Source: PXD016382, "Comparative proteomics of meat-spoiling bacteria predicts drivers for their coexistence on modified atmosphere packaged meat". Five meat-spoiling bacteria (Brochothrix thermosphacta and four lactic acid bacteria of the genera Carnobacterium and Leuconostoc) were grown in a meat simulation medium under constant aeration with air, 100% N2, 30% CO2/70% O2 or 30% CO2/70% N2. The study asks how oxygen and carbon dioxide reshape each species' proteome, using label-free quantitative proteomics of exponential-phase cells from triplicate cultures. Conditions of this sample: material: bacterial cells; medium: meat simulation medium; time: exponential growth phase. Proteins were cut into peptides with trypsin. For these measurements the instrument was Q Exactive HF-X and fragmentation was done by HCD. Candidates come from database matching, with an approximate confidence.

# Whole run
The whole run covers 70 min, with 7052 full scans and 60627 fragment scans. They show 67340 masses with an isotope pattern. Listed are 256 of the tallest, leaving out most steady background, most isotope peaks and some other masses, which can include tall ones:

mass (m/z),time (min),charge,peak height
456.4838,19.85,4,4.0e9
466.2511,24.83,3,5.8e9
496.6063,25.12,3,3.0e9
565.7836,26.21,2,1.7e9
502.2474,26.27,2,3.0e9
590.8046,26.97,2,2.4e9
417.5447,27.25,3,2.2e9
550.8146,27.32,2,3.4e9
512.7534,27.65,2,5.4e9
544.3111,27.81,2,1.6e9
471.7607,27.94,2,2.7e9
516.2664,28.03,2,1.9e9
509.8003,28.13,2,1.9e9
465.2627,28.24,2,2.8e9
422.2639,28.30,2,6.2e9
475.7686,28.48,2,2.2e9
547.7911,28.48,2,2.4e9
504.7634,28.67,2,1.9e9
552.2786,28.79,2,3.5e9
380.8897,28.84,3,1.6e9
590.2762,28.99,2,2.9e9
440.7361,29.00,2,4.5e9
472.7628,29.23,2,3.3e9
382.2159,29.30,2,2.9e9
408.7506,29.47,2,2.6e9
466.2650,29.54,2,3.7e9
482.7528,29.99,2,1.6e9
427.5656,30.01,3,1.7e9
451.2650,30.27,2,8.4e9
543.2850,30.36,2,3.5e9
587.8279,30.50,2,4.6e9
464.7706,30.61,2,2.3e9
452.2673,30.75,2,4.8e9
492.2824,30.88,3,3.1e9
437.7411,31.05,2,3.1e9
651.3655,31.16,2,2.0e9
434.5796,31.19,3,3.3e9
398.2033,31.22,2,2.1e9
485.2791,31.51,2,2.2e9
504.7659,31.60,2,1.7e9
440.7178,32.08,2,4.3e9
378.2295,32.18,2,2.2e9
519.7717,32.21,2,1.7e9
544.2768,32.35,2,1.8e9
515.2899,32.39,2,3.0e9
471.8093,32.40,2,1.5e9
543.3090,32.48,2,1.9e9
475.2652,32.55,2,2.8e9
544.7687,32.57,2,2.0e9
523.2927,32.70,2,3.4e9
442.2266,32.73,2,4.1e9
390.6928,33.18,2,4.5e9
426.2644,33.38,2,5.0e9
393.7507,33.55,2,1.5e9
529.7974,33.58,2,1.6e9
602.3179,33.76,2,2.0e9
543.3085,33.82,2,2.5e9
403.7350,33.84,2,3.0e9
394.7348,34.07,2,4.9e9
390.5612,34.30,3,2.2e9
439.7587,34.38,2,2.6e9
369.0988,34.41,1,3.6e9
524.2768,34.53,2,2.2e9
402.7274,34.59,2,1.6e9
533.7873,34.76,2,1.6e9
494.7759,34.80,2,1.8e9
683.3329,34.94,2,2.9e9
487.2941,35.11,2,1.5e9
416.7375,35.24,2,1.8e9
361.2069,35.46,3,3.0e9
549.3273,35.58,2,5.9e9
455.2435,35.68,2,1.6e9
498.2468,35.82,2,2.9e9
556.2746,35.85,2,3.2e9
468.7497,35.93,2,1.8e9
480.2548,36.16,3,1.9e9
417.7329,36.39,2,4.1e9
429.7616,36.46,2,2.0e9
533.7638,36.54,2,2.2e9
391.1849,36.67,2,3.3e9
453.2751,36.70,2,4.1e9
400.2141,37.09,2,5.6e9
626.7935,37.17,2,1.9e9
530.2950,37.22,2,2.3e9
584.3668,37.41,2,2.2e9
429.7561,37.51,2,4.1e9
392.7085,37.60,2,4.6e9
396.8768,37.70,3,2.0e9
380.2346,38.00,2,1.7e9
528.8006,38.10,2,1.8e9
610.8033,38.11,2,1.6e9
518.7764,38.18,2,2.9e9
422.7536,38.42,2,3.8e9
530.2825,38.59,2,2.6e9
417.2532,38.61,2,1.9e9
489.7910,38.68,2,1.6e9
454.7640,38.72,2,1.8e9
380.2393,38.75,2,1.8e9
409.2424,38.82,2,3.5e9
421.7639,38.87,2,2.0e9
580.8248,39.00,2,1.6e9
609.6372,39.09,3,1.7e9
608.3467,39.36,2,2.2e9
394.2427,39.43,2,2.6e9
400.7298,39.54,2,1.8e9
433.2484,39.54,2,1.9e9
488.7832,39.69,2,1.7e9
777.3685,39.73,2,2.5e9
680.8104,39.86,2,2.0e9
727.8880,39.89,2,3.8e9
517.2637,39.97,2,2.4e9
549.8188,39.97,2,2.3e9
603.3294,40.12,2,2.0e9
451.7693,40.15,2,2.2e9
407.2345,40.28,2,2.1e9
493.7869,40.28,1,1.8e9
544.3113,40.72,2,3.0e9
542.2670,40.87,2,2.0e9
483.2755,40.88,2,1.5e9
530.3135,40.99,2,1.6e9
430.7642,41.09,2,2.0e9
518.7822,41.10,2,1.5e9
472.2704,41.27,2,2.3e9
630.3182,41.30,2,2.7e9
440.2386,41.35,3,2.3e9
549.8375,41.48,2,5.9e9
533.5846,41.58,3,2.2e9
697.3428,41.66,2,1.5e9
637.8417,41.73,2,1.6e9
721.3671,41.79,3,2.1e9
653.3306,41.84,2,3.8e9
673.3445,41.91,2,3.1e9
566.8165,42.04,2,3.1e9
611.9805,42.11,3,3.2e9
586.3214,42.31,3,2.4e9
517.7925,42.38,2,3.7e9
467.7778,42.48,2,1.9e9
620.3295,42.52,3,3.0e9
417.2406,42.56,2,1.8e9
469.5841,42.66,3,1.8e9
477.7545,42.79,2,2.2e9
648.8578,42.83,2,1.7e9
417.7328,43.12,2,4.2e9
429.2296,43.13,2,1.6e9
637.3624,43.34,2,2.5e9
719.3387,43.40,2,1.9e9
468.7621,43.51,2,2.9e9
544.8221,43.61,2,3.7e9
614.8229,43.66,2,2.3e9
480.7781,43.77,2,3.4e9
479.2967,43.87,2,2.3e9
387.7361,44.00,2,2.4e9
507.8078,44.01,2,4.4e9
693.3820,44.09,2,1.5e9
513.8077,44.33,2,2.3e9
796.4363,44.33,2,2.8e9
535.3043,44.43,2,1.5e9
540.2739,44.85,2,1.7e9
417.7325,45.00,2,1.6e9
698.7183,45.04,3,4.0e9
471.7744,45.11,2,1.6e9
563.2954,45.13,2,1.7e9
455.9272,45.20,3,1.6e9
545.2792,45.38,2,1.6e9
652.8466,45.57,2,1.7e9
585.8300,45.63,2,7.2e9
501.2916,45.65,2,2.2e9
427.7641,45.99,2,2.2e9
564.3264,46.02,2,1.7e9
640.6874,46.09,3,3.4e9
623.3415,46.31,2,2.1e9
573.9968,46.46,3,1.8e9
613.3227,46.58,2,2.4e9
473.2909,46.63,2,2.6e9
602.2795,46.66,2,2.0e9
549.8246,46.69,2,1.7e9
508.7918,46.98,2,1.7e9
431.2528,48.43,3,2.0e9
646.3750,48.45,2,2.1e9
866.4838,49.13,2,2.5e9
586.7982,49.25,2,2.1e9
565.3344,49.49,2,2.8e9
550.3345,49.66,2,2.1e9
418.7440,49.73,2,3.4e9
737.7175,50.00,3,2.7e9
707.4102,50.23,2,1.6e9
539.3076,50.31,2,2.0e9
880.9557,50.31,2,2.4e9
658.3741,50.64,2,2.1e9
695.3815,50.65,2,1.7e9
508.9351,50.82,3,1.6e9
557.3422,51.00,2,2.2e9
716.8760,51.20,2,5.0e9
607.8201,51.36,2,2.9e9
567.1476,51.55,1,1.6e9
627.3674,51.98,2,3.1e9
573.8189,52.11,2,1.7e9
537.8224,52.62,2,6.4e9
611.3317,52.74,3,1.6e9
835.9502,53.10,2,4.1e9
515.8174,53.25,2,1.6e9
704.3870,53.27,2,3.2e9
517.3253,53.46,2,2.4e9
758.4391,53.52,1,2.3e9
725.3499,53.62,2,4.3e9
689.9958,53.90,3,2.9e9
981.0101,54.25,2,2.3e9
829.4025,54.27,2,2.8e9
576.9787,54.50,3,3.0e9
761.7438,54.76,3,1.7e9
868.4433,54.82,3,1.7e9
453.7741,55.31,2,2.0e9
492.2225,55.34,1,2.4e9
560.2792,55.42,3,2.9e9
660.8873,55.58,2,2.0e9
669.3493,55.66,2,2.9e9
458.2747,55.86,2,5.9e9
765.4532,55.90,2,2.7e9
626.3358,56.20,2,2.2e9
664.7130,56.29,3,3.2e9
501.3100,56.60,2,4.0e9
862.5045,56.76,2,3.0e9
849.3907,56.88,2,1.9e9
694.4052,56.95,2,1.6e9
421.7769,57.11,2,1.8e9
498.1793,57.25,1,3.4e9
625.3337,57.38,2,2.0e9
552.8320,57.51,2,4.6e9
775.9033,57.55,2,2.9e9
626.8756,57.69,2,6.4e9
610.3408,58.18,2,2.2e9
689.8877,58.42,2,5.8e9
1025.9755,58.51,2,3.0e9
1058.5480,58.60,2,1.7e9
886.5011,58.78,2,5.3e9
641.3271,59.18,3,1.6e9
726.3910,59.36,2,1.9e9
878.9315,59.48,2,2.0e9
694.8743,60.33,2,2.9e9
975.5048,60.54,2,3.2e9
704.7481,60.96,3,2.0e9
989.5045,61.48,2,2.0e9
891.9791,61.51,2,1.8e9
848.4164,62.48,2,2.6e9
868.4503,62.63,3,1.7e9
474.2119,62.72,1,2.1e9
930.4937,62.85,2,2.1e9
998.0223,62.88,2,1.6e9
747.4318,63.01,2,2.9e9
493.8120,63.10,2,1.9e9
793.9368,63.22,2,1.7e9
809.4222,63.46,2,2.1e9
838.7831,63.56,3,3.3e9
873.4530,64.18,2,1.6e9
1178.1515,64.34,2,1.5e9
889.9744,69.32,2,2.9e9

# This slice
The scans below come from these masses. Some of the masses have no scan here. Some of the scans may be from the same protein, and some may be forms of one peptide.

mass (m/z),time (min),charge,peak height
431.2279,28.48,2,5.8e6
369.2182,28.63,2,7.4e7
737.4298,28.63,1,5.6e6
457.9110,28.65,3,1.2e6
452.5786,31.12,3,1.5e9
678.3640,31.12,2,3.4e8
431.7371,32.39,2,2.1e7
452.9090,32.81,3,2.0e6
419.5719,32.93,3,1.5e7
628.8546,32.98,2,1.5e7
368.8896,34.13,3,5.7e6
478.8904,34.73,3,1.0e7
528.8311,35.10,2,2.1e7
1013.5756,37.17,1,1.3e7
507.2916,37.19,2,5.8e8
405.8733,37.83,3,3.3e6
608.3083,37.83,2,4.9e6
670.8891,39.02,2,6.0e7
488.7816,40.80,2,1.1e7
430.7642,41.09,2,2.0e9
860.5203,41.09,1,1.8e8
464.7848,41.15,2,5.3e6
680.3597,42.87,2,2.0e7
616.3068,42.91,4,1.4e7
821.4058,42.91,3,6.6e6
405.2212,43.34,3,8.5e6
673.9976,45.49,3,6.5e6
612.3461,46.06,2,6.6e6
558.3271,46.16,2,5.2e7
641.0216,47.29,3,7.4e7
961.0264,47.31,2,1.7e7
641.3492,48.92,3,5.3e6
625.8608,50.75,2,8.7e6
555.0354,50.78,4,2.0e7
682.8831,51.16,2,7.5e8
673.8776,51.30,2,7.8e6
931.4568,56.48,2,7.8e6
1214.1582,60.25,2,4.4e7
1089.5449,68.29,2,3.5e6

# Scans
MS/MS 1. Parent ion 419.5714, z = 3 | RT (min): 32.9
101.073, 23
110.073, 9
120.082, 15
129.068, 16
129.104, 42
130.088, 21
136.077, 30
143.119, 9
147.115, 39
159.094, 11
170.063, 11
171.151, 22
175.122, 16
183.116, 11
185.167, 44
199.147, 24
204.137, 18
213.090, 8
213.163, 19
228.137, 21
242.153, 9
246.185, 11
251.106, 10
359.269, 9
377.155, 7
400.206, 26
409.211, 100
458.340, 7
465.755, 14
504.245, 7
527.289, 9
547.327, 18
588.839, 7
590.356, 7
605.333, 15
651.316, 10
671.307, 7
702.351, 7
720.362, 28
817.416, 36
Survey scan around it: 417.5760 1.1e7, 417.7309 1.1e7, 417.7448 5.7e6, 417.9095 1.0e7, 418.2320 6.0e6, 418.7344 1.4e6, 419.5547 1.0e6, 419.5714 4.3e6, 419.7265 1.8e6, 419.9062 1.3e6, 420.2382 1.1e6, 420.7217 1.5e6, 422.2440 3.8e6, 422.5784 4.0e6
Peptide: GAVVLPN(+0.98)GTGKDK, probability 0.99
Source protein: Large ribosomal subunit protein uL1 (rplA, A0AB35G256)
What each peak is:
y8++ 409.211
internal-VL-CO 185.167
y1-H2O 129.104
y1 147.115
y8 817.416
y7 720.362
y8-H2O++ 400.206
internal-VV 199.147
a2 101.073
internal-VV-CO 171.151
b3 228.137
y1-NH3 130.088
internal-VL 213.163
b2 129.068
y6 605.333
y9++ 465.755
internal-PN(+0.98) 213.090
y7-H2O 702.351

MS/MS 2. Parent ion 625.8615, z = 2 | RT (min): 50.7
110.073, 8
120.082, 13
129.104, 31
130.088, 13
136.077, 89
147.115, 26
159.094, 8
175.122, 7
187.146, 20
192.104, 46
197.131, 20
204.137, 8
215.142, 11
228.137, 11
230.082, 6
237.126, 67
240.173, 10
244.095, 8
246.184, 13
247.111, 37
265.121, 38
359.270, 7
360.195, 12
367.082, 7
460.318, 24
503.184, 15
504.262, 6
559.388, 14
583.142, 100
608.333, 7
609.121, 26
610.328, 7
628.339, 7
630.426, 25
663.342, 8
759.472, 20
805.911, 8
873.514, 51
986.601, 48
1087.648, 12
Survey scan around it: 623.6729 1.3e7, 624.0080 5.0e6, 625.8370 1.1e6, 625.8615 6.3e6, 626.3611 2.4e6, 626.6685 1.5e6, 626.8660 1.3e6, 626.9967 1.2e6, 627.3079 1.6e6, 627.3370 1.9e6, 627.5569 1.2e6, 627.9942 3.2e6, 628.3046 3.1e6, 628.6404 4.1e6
Peptide: YTLNEAVTLVK, probability 0.99
Source protein: Large ribosomal subunit protein uL1 (rplA, A0AB35G256)
What each peak is:
Y immonium 136.077
a2 237.126
y8 873.514
y9 986.601
b2 265.121
b2-H2O 247.111
y1-H2O 129.104
y1 147.115
y6 630.426
y4 460.318
y7 759.472
internal-TL-H2O 197.131
internal-TL-CO 187.146
y5 559.388
y1-NH3 130.088
y2 246.184
y10 1087.648
b3-H2O 360.195
internal-TL 215.142
internal-LN 228.137
internal-NE 244.095
y3 359.270

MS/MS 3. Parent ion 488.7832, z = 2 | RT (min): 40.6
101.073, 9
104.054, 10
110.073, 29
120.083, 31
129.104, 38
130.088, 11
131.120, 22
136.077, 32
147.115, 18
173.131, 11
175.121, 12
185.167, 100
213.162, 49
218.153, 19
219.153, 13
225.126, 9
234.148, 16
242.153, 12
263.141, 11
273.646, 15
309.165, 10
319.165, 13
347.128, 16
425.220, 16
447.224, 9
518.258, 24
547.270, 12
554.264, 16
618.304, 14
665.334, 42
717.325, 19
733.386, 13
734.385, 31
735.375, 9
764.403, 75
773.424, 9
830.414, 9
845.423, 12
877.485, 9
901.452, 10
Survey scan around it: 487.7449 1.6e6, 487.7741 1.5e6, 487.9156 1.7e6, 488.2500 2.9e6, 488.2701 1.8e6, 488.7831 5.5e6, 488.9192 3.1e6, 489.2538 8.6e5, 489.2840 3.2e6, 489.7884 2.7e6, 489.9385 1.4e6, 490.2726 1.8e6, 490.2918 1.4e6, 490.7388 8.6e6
Peptide: VIVFAQGDK, probability 0.99
Source protein: Large ribosomal subunit protein uL1 (rplA, A0AB35G256)
What each peak is:
a2 185.167
y7 764.403
b2 213.162
y6 665.334
y1-H2O 129.104
F immonium 120.083
y5 518.258
y1 147.115
y3 319.165
y1-NH3 130.088
y4 447.224
Q immonium 101.073
y8 877.485
Likely co-fragmented peptide: QANLHALYEYSR (3+), giving y1 175.121, y3 425.220, y4 554.264, y5 717.325, y6 830.414, y7 901.452

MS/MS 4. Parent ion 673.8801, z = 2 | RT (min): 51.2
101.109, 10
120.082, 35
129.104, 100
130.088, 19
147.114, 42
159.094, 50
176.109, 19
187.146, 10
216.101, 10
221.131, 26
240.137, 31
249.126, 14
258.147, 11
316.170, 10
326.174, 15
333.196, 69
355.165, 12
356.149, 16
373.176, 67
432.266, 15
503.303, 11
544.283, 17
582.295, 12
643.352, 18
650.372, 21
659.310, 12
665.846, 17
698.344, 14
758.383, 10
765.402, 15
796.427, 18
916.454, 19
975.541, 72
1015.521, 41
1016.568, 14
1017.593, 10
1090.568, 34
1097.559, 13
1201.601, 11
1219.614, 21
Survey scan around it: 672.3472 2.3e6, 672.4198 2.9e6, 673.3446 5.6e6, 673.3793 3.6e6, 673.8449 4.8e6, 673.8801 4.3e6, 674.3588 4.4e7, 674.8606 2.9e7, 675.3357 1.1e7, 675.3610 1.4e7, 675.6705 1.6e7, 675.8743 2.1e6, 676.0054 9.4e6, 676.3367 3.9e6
Peptide: unassigned

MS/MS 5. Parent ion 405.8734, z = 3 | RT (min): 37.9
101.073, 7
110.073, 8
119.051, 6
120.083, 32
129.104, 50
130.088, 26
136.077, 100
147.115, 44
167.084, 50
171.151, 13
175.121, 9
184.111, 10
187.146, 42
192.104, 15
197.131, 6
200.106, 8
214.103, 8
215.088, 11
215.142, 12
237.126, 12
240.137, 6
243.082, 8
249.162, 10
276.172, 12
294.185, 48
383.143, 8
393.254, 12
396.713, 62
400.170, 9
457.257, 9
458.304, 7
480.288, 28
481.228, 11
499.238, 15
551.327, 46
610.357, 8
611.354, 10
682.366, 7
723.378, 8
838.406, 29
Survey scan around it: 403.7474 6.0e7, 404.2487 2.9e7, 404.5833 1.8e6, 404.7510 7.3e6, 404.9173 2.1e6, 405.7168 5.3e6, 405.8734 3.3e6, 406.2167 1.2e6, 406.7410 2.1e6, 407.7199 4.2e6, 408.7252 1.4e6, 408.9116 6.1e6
Peptide: YTIDDADKFK, probability 0.90
Source protein: Aldo/keto reductase (KII88_05925, A0AB35FZC0)
What each peak is:
Y immonium 136.077
y1-H2O 129.104
y2 294.185
y1 147.115
F immonium 120.083
y7 838.406
y1-NH3 130.088
a2 237.126
y2-H2O 276.172
y6 723.378

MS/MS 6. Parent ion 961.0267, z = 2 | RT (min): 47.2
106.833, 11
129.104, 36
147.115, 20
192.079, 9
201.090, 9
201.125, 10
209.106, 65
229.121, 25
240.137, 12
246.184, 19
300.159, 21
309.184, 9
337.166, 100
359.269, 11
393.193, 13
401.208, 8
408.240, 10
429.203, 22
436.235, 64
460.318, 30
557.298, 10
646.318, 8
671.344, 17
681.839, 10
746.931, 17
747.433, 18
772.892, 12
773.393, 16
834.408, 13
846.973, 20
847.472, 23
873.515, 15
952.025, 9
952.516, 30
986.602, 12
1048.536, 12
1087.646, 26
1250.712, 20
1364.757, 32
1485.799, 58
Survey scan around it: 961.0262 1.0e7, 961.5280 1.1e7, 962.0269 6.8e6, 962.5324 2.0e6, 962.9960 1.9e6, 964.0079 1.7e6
Relative to scan 2, the neutral mass is about 670.33 Da heavier. The peaks in common include scan 2's y1, y2, y3, y4, y8, y9 and y10.
Peptide: VEAEKNYTLNEAVTLVK, probability 0.99
Source protein: Large ribosomal subunit protein uL1 (rplA, A0AB35G256)
What each peak is:
y1-H2O 129.104
y12 1364.757
y4 460.318
precursor-NH3++ 952.516
y10 1087.646
b2 229.121
y15++ isotope 847.472
b4 429.203
b3 300.159
y15++ 846.973
y11 1250.712
y1 147.115
y2 246.184
y13++ isotope 747.433
b6 671.344
y13++ 746.931
b14-H2O++ isotope 773.393
y8 873.515
b7 834.408
b9 1048.536
y9 986.602
b14-H2O++ 772.892
y3 359.269
b12++ 681.839
b5 557.298
a2 201.125
internal-EA 201.090
precursor-H2O++ 952.025
a4 401.208
b11++ 646.318

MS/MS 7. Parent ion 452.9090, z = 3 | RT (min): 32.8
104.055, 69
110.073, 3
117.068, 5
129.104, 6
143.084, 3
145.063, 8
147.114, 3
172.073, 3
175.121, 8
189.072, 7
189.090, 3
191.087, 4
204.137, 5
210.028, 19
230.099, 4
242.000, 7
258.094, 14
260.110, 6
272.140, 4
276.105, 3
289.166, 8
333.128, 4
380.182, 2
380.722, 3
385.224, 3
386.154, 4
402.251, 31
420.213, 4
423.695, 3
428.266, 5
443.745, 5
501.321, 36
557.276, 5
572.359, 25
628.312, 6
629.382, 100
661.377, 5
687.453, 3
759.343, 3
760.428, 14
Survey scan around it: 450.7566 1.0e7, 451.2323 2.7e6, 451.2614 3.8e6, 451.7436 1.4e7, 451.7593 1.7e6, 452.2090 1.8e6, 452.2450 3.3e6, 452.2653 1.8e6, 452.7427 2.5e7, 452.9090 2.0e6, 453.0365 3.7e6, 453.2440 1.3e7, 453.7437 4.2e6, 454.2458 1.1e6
Peptide: no confident match

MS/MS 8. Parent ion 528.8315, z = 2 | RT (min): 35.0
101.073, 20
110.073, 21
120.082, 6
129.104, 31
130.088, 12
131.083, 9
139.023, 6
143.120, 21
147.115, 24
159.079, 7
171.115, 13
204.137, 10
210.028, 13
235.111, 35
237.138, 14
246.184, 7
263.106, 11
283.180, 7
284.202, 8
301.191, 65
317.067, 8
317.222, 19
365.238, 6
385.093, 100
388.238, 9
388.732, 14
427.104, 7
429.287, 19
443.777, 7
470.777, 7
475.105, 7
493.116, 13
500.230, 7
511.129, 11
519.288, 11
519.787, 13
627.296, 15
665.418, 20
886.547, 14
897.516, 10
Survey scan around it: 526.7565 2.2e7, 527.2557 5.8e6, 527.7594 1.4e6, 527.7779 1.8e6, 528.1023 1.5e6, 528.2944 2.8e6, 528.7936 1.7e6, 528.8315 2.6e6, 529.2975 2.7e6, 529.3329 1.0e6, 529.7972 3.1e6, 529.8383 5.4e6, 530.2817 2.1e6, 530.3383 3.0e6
Peptide: AVAALNELKK, probability 0.50 or VAELKQIQK, probability 0.05
Another sequence also explains some of the peaks.
Source protein: Aldo/keto reductase (KII88_05925, A0AB35FZC0), if the peptide is right
What each peak is (first sequence):
y1-H2O 129.104
y1 147.115
a2 143.120
y8 886.547
b2 171.115
y1-NH3 130.088
y8++ 443.777

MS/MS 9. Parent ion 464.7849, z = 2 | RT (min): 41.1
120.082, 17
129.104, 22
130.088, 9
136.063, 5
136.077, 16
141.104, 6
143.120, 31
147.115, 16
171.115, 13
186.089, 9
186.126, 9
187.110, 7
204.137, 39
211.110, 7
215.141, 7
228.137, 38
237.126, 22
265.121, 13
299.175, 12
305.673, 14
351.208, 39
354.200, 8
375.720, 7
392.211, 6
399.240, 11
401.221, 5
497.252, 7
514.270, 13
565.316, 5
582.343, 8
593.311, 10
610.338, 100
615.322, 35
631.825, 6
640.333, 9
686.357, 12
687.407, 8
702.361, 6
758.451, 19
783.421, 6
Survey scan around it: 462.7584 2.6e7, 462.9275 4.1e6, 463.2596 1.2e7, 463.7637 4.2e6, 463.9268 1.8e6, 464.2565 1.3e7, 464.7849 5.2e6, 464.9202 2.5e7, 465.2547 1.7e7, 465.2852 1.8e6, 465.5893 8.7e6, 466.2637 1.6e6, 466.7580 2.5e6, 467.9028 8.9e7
Peptide: AVAALNELK, probability 0.70 or GLALQELGK, probability 0.10
Another sequence also explains some of the peaks.
Source protein: Aldo/keto reductase (KII88_05925, A0AB35FZC0), if the peptide is right
What each peak is (first sequence):
a2 143.120
y1-H2O 129.104
y7 758.451
y1 147.115
b2 171.115
y1-NH3 130.088
y6 687.407

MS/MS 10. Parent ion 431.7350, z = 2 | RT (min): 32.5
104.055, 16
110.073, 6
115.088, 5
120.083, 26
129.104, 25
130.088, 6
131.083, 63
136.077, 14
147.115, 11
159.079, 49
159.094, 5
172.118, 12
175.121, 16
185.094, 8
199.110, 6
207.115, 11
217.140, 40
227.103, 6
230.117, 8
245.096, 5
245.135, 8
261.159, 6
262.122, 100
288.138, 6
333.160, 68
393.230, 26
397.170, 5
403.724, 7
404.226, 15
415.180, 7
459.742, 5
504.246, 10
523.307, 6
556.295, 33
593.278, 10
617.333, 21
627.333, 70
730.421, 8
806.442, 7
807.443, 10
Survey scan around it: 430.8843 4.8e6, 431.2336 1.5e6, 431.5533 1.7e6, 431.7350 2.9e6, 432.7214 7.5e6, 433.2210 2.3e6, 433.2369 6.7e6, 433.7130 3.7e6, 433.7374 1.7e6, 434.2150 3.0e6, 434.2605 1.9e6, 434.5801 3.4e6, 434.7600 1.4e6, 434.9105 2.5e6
Peptide: MLIDQNK isolated at M+1, probability 0.90
Source protein: Aldo/keto reductase (KII88_05925, A0AB35FZC0)
What each peak is:
a2 217.140
y1-H2O 129.104
y5 617.333
M immonium 104.055
y1 147.115
y4 504.246
b2 245.135
y6 730.421
y1-NH3 130.088
y2 261.159

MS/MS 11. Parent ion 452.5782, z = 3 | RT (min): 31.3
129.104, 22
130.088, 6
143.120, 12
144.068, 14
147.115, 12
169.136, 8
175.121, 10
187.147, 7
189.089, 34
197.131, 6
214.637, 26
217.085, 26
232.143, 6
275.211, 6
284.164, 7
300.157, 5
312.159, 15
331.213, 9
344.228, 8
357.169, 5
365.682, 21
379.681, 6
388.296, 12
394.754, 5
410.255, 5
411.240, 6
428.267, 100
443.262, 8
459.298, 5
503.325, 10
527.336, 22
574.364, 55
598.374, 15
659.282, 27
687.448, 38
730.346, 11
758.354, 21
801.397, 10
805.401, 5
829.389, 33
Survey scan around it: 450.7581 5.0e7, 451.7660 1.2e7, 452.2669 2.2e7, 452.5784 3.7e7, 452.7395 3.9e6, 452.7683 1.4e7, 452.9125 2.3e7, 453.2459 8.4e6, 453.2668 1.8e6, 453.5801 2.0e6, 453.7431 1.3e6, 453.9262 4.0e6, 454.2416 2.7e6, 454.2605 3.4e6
Peptide: TDRDGNVAVPVGR, probability 0.99
Source protein: Large ribosomal subunit protein uL1 (rplA, A0AB35G256)
What each peak is:
y4 428.267
a2 189.089
b8 829.389
b6 659.282
y4++ 214.637
b2 217.085
y5 527.336
b7 758.354
y6 598.374
y1 175.121
a8 801.397
y3 331.213
internal-VP-CO 169.136
b7++ 379.681
y4-NH3 411.240
internal-VP 197.131
y2 232.143
y4-H2O 410.255

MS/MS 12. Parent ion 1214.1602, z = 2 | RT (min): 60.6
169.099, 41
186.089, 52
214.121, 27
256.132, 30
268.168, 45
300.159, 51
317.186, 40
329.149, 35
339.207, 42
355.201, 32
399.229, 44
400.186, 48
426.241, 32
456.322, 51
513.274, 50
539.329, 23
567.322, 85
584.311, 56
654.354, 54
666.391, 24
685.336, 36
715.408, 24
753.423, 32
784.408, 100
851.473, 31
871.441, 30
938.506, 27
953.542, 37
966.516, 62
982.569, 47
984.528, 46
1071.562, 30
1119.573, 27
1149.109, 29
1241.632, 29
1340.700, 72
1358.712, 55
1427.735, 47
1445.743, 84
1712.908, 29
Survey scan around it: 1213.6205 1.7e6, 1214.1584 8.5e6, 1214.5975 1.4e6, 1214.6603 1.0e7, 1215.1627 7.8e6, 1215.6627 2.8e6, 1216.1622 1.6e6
Peptide: GVYVEHVSISSTVSPAVALDVNAL, probability 0.90
Source protein: Large ribosomal subunit protein uL1 (rplA, A0AB35G256)
What each peak is:
b7 784.408
internal-PAVALD 567.322
b14 1445.743
b13-H2O 1340.700
b9-H2O 966.516
b13 1358.712
internal-NA 186.089
y3-NH3 300.159
y5-H2O 513.274
internal-DVNA 400.186
b14-H2O 1427.735
y10 982.569
b9 984.528
internal-PAV 268.168
y4-NH3 399.229
internal-PAVA 339.207
internal-PA 169.099
y3 317.186
b6 685.336
internal-DVN 329.149
internal-VSPA 355.201
internal-SPA 256.132
b8 871.441
b10 1071.562
b17 1712.908
b12-H2O 1241.632
internal-VN 214.121
y7 715.408

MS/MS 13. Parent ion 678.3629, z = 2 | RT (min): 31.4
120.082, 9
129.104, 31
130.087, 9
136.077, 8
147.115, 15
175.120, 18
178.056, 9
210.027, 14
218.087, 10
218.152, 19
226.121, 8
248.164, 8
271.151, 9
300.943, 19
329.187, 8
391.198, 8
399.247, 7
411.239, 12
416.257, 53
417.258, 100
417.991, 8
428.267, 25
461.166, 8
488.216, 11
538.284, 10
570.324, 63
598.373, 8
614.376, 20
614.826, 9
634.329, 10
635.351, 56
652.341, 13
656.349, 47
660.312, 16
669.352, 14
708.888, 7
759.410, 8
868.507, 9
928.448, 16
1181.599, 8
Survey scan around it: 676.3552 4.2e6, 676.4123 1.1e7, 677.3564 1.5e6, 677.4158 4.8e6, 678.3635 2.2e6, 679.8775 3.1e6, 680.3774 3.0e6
The same neutral mass as scan 11, at another charge and at about the same time. Shared peaks include scan 11's y1, y4 and y6.
Peptide: TDRDGNVAVPVGR, probability 0.90
Source protein: Large ribosomal subunit protein uL1 (rplA, A0AB35G256)
What each peak is:
y11++ 570.324
y4 428.267
y1 175.120
b9 928.448
precursor-H2O++ 669.352
y4-NH3 411.239
b4 488.216
y9 868.507
b12 1181.599
y6 598.373

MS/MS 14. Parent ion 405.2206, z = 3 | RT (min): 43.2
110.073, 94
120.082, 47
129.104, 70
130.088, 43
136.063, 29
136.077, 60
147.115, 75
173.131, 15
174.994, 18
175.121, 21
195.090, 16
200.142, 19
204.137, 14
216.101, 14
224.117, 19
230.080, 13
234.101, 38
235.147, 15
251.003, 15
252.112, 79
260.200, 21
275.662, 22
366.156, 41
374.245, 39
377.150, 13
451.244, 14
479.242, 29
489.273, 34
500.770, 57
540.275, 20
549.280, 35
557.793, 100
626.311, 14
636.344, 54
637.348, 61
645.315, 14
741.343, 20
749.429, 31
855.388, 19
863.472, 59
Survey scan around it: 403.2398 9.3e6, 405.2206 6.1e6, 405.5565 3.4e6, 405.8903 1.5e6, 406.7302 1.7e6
Peptide: VGGHNLFDNLK, probability 0.99
Source protein: Aldo/keto reductase (KII88_05925, A0AB35FZC0)
What each peak is:
y10++ 557.793
H immonium 110.073
internal-HN 252.112
y1 147.115
a2 129.104
y7 863.472
y8++ 500.770
y5 636.344
F immonium 120.082
y1-NH3 130.088
internal-GGHN 366.156
y3 374.245
y10-NH3++ 549.280
y4 489.273
y6 749.429
y2 260.200
internal-HN-CO 224.117
internal-GH 195.090
internal-DN 230.080
internal-FDN 377.150

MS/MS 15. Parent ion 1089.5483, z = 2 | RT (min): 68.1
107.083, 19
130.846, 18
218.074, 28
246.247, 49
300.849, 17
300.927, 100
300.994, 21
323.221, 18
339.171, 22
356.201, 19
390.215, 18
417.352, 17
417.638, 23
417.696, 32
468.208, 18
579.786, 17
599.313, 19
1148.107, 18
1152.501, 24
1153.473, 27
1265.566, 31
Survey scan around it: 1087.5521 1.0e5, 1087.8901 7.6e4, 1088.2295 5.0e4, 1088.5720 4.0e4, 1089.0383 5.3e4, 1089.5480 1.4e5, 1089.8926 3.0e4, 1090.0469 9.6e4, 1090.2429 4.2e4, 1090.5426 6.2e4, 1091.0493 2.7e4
Peptide: no reliable match

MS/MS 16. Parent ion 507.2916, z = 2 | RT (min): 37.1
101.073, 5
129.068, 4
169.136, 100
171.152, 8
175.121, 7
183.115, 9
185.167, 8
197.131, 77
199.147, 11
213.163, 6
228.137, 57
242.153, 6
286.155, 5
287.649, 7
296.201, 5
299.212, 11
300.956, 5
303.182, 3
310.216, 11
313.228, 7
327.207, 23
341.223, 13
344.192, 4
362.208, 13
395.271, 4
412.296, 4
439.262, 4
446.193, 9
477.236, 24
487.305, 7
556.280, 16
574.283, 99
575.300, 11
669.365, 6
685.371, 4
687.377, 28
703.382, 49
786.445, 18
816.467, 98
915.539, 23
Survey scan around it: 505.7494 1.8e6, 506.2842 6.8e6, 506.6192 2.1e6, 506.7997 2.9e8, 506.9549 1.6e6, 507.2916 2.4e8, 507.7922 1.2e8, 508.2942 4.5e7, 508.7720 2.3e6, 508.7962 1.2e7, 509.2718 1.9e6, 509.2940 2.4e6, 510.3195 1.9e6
Compared with scan 1, this peptide measures about 243.12 Da lighter. Shared peaks include scan 1's b2 and b3. Moved by the same mass, divided by the ion's charge: scan 1's y6 to 362.208 (y4 here), y7 to 477.236 (y5 here), y8++ to 287.649 (y6++ here), y9++ to 344.192 (y7++ here).
Peptide: GAVVLPN(+0.98)GTGK, probability 0.99
Source protein: Large ribosomal subunit protein uL1 (rplA, A0AB35G256)
What each peak is:
b3 228.137
y7 687.377
y5 477.236
b4 327.207
y8 786.445
y6-H2O 556.280
y4 362.208
a4 299.212
internal-VLP 310.216
y6++ 287.649
y7-H2O 669.365
a2 101.073
y7++ 344.192
b2 129.068

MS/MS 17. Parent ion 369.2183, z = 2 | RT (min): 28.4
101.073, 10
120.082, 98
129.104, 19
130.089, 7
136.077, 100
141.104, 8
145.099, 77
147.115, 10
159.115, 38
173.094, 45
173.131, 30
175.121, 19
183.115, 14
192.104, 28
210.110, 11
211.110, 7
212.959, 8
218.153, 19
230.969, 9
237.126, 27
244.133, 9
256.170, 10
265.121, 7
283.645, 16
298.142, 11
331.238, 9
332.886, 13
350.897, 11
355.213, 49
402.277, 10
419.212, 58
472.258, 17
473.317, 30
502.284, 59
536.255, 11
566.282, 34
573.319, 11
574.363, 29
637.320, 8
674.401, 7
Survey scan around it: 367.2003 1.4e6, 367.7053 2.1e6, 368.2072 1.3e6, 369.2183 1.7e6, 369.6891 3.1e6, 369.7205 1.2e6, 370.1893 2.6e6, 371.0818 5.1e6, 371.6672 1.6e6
Peptide: YTAALAK, probability 0.99
Source protein: Large ribosomal subunit protein uL1 (rplA, A0AB35G256)
What each peak is:
Y immonium 136.077
y5 473.317
y6 574.363
a2 237.126
y1-H2O 129.104
y2 218.153
y4 402.277
internal-AAL 256.170
y1 147.115
internal-TAA 244.133
y3 331.238
y1-NH3 130.089
b2 265.121

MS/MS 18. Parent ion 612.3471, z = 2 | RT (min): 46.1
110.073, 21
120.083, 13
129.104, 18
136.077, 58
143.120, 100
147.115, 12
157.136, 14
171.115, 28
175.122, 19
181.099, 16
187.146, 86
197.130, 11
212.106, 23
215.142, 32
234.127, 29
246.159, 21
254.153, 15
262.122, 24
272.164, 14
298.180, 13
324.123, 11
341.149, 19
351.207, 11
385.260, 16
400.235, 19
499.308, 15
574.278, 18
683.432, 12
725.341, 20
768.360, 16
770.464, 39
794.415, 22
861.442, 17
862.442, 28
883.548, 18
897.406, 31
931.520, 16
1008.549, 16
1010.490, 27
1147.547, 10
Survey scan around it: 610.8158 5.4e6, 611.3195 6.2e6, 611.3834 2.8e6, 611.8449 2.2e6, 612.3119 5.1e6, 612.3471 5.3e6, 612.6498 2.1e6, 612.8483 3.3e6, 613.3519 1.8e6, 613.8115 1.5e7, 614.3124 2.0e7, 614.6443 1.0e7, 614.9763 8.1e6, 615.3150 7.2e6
Peptide: NPEISAVIPGAR, probability 0.98
Source protein: a variant or close relative of Aldo/keto reductase (KII88_05925, A0AB35FZC0)
What each peak is:
y8 770.464
b2 212.106
y2 246.159
y4 400.235
b3 341.149
y1 175.122
y9 883.548
y7 683.432
b3-NH3 324.123
Likely co-fragmented peptide: GITINTSHIEYETEAR (3+), giving b2 171.115, b3 272.164, y6 768.360, y7 897.406, y8 1010.490, y9 1147.547

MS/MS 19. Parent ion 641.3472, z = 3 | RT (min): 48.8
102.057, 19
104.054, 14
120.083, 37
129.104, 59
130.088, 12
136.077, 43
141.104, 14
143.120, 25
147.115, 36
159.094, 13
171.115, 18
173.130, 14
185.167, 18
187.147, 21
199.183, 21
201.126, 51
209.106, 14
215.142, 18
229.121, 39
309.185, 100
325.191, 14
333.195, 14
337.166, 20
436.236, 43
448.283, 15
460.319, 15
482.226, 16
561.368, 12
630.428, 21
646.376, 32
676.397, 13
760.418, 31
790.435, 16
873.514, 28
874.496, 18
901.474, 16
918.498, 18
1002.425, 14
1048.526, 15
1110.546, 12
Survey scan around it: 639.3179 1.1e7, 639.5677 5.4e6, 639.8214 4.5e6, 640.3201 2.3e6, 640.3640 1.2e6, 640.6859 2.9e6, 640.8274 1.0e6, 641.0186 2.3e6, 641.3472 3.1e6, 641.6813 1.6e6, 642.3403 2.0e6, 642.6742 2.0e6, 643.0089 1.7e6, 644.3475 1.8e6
Against scan 6, the neutral mass is about 0.98 Da heavier. Recurring here: scan 6's b2, y1, y4 and y8.
Peptide: VEAEKN(+0.98)YTLNEAVTLVK, probability 0.50 or VEAEKNYTLN(+0.98)EAVTLVK, probability 0.25
These differ only in where the modification sits.
Source protein: Large ribosomal subunit protein uL1 (rplA, A0AB35G256), if the peptide is right
What each peak is (first sequence):
y1-H2O 129.104
a2 201.126
Y immonium 136.077
b2 229.121
y1 147.115
y8 873.514
y6 630.428
E immonium 102.057
y4 460.319
y1-NH3 130.088

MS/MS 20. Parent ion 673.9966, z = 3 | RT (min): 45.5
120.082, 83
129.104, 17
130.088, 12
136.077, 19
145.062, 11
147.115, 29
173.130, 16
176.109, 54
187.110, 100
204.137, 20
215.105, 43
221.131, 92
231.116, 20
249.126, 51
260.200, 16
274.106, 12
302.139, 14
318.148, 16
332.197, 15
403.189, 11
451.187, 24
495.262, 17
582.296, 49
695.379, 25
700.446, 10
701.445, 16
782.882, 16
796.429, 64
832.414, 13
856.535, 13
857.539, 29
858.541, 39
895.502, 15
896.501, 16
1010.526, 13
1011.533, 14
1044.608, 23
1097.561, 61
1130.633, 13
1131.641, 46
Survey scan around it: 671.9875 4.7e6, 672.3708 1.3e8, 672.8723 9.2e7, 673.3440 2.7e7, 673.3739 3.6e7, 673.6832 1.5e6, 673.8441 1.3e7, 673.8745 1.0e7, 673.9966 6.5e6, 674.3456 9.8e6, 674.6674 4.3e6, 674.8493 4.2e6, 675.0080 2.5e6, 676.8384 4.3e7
Peptide: NNQVDYVEDHYNLIQR, probability 0.60
Source protein: Aldo/keto reductase (KII88_05925, A0AB35FZC0), if the peptide is right
What each peak is:
Y immonium 136.077
y12++ 782.882
y13++ 832.414

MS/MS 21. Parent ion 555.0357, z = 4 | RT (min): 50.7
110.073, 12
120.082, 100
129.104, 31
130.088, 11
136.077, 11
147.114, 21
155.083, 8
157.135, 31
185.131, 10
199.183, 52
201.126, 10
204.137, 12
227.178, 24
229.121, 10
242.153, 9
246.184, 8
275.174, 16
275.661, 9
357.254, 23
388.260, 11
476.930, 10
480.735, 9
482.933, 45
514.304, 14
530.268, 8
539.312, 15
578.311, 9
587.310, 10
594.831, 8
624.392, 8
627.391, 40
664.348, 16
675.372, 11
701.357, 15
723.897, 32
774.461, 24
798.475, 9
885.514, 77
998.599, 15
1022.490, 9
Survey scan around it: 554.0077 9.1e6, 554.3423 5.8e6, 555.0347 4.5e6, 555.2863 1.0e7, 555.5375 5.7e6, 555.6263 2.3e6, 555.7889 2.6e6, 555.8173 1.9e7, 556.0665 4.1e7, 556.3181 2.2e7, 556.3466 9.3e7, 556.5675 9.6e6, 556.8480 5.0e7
Peptide: VGGHNLFDNLKDQDGFDVVK, probability 0.60
Source protein: Aldo/keto reductase (KII88_05925, A0AB35FZC0), if the peptide is right
What each peak is:
F immonium 120.082
a2 129.104
y1 147.114
H immonium 110.073
y1-NH3 130.088
y9 1022.490
b6 578.311
y2 246.184

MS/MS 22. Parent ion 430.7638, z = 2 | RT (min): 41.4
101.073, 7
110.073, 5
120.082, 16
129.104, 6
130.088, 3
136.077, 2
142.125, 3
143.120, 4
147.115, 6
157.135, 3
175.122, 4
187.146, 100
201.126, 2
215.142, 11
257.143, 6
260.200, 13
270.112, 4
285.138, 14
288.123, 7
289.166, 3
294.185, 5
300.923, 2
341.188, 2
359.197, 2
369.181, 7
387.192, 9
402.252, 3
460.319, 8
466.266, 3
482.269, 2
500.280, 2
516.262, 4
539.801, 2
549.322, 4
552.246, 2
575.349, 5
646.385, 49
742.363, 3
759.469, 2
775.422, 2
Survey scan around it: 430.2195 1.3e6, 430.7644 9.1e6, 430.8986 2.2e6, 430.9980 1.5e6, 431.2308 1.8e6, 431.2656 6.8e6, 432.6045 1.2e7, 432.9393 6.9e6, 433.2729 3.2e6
Peptide: TIADTVLK, probability 0.99
Source protein: Large ribosomal subunit protein uL1 (rplA, A0AB35G256)
What each peak is:
a2 187.146
y6 646.385
y2 260.200
b2 215.142
internal-ADTV 387.192
y4 460.319
internal-ADT 288.123
y1 147.115
y1-H2O 129.104
y5 575.349
internal-ADT-H2O 270.112
y1-NH3 130.088
internal-TV 201.126
y7 759.469

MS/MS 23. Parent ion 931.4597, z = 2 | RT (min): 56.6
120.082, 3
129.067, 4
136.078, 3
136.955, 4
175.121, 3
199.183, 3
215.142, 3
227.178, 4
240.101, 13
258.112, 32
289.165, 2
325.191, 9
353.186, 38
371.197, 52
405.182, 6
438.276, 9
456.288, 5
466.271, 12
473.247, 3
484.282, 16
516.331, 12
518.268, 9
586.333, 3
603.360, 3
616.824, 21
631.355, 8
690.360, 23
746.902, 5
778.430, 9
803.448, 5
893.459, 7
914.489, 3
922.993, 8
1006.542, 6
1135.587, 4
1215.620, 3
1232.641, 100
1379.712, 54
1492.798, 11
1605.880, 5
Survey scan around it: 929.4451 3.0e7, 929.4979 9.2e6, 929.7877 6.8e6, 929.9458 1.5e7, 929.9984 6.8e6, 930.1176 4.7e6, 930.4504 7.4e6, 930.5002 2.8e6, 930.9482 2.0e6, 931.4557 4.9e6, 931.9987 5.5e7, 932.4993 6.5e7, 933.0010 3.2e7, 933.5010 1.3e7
Peptide: EIDYANYDASVEVVFK, probability 0.60
Source protein: Large ribosomal subunit protein uL1 (rplA, A0AB35G256), if the peptide is right
What each peak is:
y5-H2O 603.360
Y immonium 136.078
a2 215.142
F immonium 120.082

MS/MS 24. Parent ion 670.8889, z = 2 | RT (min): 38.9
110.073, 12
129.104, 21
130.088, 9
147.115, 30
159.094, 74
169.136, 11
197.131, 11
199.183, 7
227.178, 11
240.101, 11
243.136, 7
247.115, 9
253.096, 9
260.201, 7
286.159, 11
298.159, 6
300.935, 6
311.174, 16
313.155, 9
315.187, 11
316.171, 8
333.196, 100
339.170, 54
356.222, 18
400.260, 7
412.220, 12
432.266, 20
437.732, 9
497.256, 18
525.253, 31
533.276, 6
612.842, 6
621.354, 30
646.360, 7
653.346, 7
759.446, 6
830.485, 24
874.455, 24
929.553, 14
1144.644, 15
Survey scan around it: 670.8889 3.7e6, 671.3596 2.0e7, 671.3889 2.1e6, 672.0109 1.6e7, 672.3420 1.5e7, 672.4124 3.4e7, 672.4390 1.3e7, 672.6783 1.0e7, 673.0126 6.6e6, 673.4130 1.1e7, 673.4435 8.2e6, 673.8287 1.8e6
Peptide: VPSQVANNVATLK, probability 0.99
Source protein: Aldo/keto reductase (KII88_05925, A0AB35FZC0)
What each peak is:
y1 147.115
y12++ 621.354
y8 830.485
y1-H2O 129.104
y11 1144.644
y9 929.553
b4 412.220
a2 169.136
b2 197.131
y1-NH3 130.088
internal-PSQ 313.155
y2 260.201
y12-NH3++ 612.842
y7 759.446

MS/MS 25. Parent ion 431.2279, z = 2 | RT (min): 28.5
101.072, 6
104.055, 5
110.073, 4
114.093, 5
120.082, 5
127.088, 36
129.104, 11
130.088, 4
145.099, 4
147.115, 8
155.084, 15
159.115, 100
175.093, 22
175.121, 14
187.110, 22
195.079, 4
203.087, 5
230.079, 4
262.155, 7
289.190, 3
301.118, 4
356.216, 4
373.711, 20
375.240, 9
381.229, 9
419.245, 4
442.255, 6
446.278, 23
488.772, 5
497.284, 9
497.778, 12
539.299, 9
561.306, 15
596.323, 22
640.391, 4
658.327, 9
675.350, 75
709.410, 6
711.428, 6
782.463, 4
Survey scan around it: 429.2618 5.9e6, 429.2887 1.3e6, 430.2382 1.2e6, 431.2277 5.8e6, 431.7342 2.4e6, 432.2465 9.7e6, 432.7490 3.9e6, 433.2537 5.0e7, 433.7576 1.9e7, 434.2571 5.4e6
Peptide: SVNDALSR, probability 0.90
Source protein: Aldo/keto reductase (KII88_05925, A0AB35FZC0)
What each peak is:
a2 159.115
y6 675.350
y4 446.278
b2 187.110
y5 561.306
y1 175.121
y6-NH3 658.327
y3 375.240
y2 262.155
internal-NDA 301.118
internal-ND 230.079

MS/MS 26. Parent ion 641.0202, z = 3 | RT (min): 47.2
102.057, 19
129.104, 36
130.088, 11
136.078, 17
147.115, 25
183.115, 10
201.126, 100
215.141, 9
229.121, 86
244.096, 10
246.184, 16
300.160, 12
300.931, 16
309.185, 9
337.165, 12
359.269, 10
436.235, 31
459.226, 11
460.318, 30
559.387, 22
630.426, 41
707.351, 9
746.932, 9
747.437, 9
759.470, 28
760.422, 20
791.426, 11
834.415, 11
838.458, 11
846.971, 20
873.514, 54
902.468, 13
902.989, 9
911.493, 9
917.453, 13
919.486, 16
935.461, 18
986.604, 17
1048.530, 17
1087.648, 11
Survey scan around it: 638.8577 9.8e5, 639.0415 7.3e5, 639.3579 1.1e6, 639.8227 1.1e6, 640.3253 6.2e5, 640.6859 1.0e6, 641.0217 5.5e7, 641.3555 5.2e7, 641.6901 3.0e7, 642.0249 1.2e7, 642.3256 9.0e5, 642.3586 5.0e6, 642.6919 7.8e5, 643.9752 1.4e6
Same neutral mass as scan 6, at another charge and at about the same time. The peaks in common include scan 6's y2, y3, y4, y8, y9, y10, y13++ and y15++.
Peptide: VEAEKNYTLNEAVTLVK, probability 0.99
Source protein: Large ribosomal subunit protein uL1 (rplA, A0AB35G256)
What each peak is:
a2 201.126
b2 229.121
y8 873.514
y6 630.426
y1-H2O 129.104
y4 460.318
y7 759.470
y1 147.115
y5 559.387
y15++ 846.971
E immonium 102.057
b8 935.461
y9 986.604
Y immonium 136.078
y2 246.184
b8-H2O 917.453
b3 300.160
y10 1087.648
y1-NH3 130.088
b7 834.415
b8-H2O++ 459.226
y15-NH3++ 838.458
internal-NE 244.096
y3 359.269
internal-TL 215.141
y13++ isotope 747.437
y16++ 911.493
y13++ 746.932
y16-NH3++ 902.989

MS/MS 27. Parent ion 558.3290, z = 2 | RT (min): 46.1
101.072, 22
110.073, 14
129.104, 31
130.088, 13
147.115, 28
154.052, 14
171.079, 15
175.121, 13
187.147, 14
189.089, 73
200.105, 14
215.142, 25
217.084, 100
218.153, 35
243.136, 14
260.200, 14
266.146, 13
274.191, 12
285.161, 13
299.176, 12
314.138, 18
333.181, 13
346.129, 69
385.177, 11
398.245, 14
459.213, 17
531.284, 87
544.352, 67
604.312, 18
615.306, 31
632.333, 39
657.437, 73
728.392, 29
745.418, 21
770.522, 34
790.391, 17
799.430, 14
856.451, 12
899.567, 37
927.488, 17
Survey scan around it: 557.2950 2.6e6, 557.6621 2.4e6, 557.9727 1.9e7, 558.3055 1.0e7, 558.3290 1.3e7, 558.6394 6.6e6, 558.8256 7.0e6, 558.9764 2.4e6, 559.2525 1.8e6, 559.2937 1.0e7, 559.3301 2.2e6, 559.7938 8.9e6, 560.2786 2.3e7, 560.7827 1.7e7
Peptide: SEEIIGQVIK, probability 0.99
Source protein: a variant or close relative of Aldo/keto reductase (KII88_05925, A0AB35FZC0)
What each peak is:
b2 217.084
a2 189.089
y6 657.437
b3 346.129
y5 544.352
y8 899.567
y7 770.522
y1-H2O 129.104
y1 147.115
internal-EI-CO 215.142
Q immonium 101.072
b4 459.213
y2 260.200
internal-EI 243.136
internal-IGQV 398.245
internal-GQV 285.161
y1-NH3 130.088
internal-IGQ 299.176
b8 856.451
Likely co-fragmented peptide: DKLEEIAQLTPTDAK (3+), giving y2 218.153, y3 333.181, y5 531.284, b5 615.306, y6 632.333, b6 728.392, y7 745.418, b7 799.430, b8 927.488

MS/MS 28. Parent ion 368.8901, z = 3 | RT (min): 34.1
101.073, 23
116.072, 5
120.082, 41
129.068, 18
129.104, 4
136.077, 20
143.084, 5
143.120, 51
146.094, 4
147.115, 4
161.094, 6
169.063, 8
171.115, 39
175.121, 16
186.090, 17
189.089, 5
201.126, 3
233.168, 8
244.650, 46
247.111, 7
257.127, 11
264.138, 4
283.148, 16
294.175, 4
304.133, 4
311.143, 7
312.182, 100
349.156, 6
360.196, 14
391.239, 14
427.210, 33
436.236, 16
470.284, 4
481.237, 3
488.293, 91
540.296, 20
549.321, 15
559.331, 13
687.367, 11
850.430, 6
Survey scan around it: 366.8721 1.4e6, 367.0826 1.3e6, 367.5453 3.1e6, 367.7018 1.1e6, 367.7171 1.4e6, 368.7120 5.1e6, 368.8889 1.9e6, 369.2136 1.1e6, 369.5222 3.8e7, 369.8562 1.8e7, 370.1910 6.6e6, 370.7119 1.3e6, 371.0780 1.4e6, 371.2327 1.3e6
Peptide: KVIVFAQGDK, probability 0.60
Source protein: Large ribosomal subunit protein uL1 (rplA, A0AB35G256), if the peptide is right
What each peak is:
F immonium 120.082
y1-H2O 129.104
y1 147.115

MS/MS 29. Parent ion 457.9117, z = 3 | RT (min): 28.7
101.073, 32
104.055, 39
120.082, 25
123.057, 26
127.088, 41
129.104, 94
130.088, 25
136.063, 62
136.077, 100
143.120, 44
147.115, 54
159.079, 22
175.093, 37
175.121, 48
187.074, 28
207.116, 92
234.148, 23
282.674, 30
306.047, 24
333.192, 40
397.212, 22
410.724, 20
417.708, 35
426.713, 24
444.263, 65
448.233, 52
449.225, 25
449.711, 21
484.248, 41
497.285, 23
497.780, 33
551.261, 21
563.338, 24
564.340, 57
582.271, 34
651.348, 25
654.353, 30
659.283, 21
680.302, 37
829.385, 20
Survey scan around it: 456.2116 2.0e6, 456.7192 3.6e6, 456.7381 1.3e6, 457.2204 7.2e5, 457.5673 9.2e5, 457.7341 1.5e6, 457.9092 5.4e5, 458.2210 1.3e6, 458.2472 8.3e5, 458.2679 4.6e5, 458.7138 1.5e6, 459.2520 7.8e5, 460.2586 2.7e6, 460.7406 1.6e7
Peptide: TDRDGNVAVP(+15.99)VGR, probability 0.40
Source protein: Large ribosomal subunit protein uL1 (rplA, A0AB35G256), if the peptide is right
What each peak is:
y4 444.263
y1 175.121
b6 659.283
b8 829.385

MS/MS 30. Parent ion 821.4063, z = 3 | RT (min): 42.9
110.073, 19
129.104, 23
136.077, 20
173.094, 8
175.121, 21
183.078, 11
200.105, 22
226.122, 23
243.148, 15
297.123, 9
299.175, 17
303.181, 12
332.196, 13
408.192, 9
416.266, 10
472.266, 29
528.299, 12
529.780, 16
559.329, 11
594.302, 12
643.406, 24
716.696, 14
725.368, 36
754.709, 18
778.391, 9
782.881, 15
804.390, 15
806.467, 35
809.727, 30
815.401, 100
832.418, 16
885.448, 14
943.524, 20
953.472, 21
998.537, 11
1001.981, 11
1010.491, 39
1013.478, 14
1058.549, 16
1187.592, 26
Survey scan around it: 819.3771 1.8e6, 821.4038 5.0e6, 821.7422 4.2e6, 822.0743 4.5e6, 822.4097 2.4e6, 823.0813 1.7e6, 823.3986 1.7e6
Peptide: EANKNNQVDYVEDHYNLIQR, probability 0.99
Source protein: Aldo/keto reductase (KII88_05925, A0AB35FZC0)
What each peak is:
precursor-H2O+++ 815.401
y16++ 1010.491
y11++ 725.368
y6 806.467
y7++ 472.266
y9 1187.592
y1 175.121
y15++ 953.472
Y immonium 136.077
y7 943.524
H immonium 110.073
y18+++ 754.709
y8++ 529.780
y8 1058.549
y13++ 832.418
internal-NK 243.148
y12++ 782.881
b9 1013.478
y17+++ 716.696
y9++ 594.302
y2 303.181
b2-H2O 183.078
y16-NH3++ 1001.981
y3 416.266
y19+++ 778.391
b3-H2O 297.123
a2 173.094

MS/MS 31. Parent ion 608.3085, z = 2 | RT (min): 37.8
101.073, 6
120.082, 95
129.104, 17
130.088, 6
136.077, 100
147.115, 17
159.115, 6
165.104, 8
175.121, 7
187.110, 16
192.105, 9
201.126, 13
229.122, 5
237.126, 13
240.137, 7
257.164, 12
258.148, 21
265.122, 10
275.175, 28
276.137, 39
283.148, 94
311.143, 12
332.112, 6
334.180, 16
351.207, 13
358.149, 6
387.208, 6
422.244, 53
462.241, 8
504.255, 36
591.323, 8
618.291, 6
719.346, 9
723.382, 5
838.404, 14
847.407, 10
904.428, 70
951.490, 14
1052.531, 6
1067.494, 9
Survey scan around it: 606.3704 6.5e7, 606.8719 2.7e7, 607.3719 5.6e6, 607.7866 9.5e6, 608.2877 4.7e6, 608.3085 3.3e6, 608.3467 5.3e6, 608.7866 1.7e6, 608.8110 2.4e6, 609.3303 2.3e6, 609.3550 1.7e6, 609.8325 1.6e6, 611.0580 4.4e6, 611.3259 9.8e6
The same neutral mass as scan 5, at another charge and at about the same time. Shared peaks include that scan's y1, y6 and y7.
Peptide: YTIDDADKFK, probability 0.90
Source protein: Aldo/keto reductase (KII88_05925, A0AB35FZC0)
What each peak is:
Y immonium 136.077
F immonium 120.082
y1-H2O 129.104
y1 147.115
y8 951.490
y7 838.404
a2 237.126
b2 265.122
internal-ADKF 462.241
y5-NH3 591.323
y1-NH3 130.088
y9 1052.531
y6 723.382

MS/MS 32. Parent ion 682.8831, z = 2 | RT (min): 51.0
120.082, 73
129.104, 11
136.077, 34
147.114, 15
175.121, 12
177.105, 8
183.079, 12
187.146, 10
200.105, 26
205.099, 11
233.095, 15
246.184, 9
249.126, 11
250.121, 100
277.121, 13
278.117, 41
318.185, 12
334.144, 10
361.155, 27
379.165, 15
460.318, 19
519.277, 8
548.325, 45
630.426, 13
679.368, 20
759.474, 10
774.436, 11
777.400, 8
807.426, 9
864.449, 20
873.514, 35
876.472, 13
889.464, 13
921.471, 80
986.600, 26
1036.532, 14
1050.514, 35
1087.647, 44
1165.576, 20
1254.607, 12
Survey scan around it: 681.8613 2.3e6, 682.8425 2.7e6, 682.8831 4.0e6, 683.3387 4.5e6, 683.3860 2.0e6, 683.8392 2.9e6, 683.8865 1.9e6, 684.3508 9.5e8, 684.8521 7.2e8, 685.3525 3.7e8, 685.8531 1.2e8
Compared with scan 2, this peptide measures about 114.04 Da heavier. Recurring here: scan 2's y1, y2, y4, y6, y7, y8, y9 and y10. Moved by the same mass: scan 2's b2 to 379.165 (b3 here).
Peptide: NYTLNEAVTLVK, probability 0.99
Source protein: Large ribosomal subunit protein uL1 (rplA, A0AB35G256)
What each peak is:
a2 250.121
y10 1087.647
b2 278.117
y8 873.514
Y immonium 136.077
b3-H2O 361.155
y9 986.600
y4 460.318
y1 147.114
b3 379.165
y6 630.426
y1-H2O 129.104
y7 759.474
y2 246.184

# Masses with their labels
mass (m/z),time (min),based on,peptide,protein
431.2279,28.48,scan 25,SVNDALSR,Aldo/keto reductase (A0AB35FZC0)
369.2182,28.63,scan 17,YTAALAK,rplA
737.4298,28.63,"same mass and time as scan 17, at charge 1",YTAALAK,rplA
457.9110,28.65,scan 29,TDRDGNVAVP(+15.99)VGR (only a guess),"rplA, if the peptide is right"
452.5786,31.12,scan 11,TDRDGNVAVPVGR,rplA
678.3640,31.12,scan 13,TDRDGNVAVPVGR,rplA
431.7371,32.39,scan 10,MLIDQNK isolated at M+1,Aldo/keto reductase (A0AB35FZC0)
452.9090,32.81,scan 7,unassigned,-
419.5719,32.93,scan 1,GAVVLPN(+0.98)GTGKDK,rplA
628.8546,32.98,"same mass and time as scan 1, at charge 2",GAVVLPN(+0.98)GTGKDK,rplA
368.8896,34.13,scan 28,KVIVFAQGDK (uncertain),"rplA, if the peptide is right"
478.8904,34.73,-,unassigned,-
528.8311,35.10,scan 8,AVAALNELKK (uncertain),"Aldo/keto reductase (A0AB35FZC0), if the peptide is right"
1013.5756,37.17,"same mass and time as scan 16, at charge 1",GAVVLPN(+0.98)GTGK,rplA
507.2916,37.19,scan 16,GAVVLPN(+0.98)GTGK,rplA
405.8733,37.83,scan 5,YTIDDADKFK,Aldo/keto reductase (A0AB35FZC0)
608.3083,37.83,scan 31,YTIDDADKFK,Aldo/keto reductase (A0AB35FZC0)
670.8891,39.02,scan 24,VPSQVANNVATLK,Aldo/keto reductase (A0AB35FZC0)
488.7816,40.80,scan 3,VIVFAQGDK,rplA
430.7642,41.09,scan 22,TIADTVLK,rplA
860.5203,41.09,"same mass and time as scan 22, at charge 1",TIADTVLK,rplA
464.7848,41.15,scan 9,AVAALNELK (uncertain),"Aldo/keto reductase (A0AB35FZC0), if the peptide is right"
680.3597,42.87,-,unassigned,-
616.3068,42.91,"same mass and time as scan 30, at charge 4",EANKNNQVDYVEDHYNLIQR,Aldo/keto reductase (A0AB35FZC0)
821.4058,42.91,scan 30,EANKNNQVDYVEDHYNLIQR,Aldo/keto reductase (A0AB35FZC0)
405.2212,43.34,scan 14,VGGHNLFDNLK,Aldo/keto reductase (A0AB35FZC0)
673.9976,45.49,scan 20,NNQVDYVEDHYNLIQR (uncertain),"Aldo/keto reductase (A0AB35FZC0), if the peptide is right"
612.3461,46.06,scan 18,NPEISAVIPGAR,a variant or close relative of Aldo/keto reductase (A0AB35FZC0)
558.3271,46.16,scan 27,SEEIIGQVIK,a variant or close relative of Aldo/keto reductase (A0AB35FZC0)
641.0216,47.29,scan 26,VEAEKNYTLNEAVTLVK,rplA
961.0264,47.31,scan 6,VEAEKNYTLNEAVTLVK,rplA
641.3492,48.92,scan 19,VEAEKN(+0.98)YTLNEAVTLVK (uncertain),"rplA, if the peptide is right"
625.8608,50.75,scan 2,YTLNEAVTLVK,rplA
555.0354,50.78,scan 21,VGGHNLFDNLKDQDGFDVVK (uncertain),"Aldo/keto reductase (A0AB35FZC0), if the peptide is right"
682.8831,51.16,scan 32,NYTLNEAVTLVK,rplA
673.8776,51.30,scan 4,unassigned,-
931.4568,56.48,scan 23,EIDYANYDASVEVVFK (uncertain),"rplA, if the peptide is right"
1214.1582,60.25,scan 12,GVYVEHVSISSTVSPAVALDVNAL,rplA
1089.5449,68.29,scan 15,unassigned,-

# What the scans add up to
- Scans 1, 2, 3, 6, 11, 12, 13, 16, 17, 22, 26 and 32: 10 peptides of Large ribosomal subunit protein uL1 (rplA, A0AB35G256). These scans cover residues 9-32, 62-74, 76-84, 166-178, 192-199 and 207-230 of its 230 residues. Scans 19, 23, 28 and 29 may belong here too.
- Scans 5, 10, 14, 18, 24, 25, 27, 30 and 31: 8 peptides of Aldo/keto reductase (KII88_05925, A0AB35FZC0) or of its close relatives. Scans 8, 9, 20 and 21 may belong here too.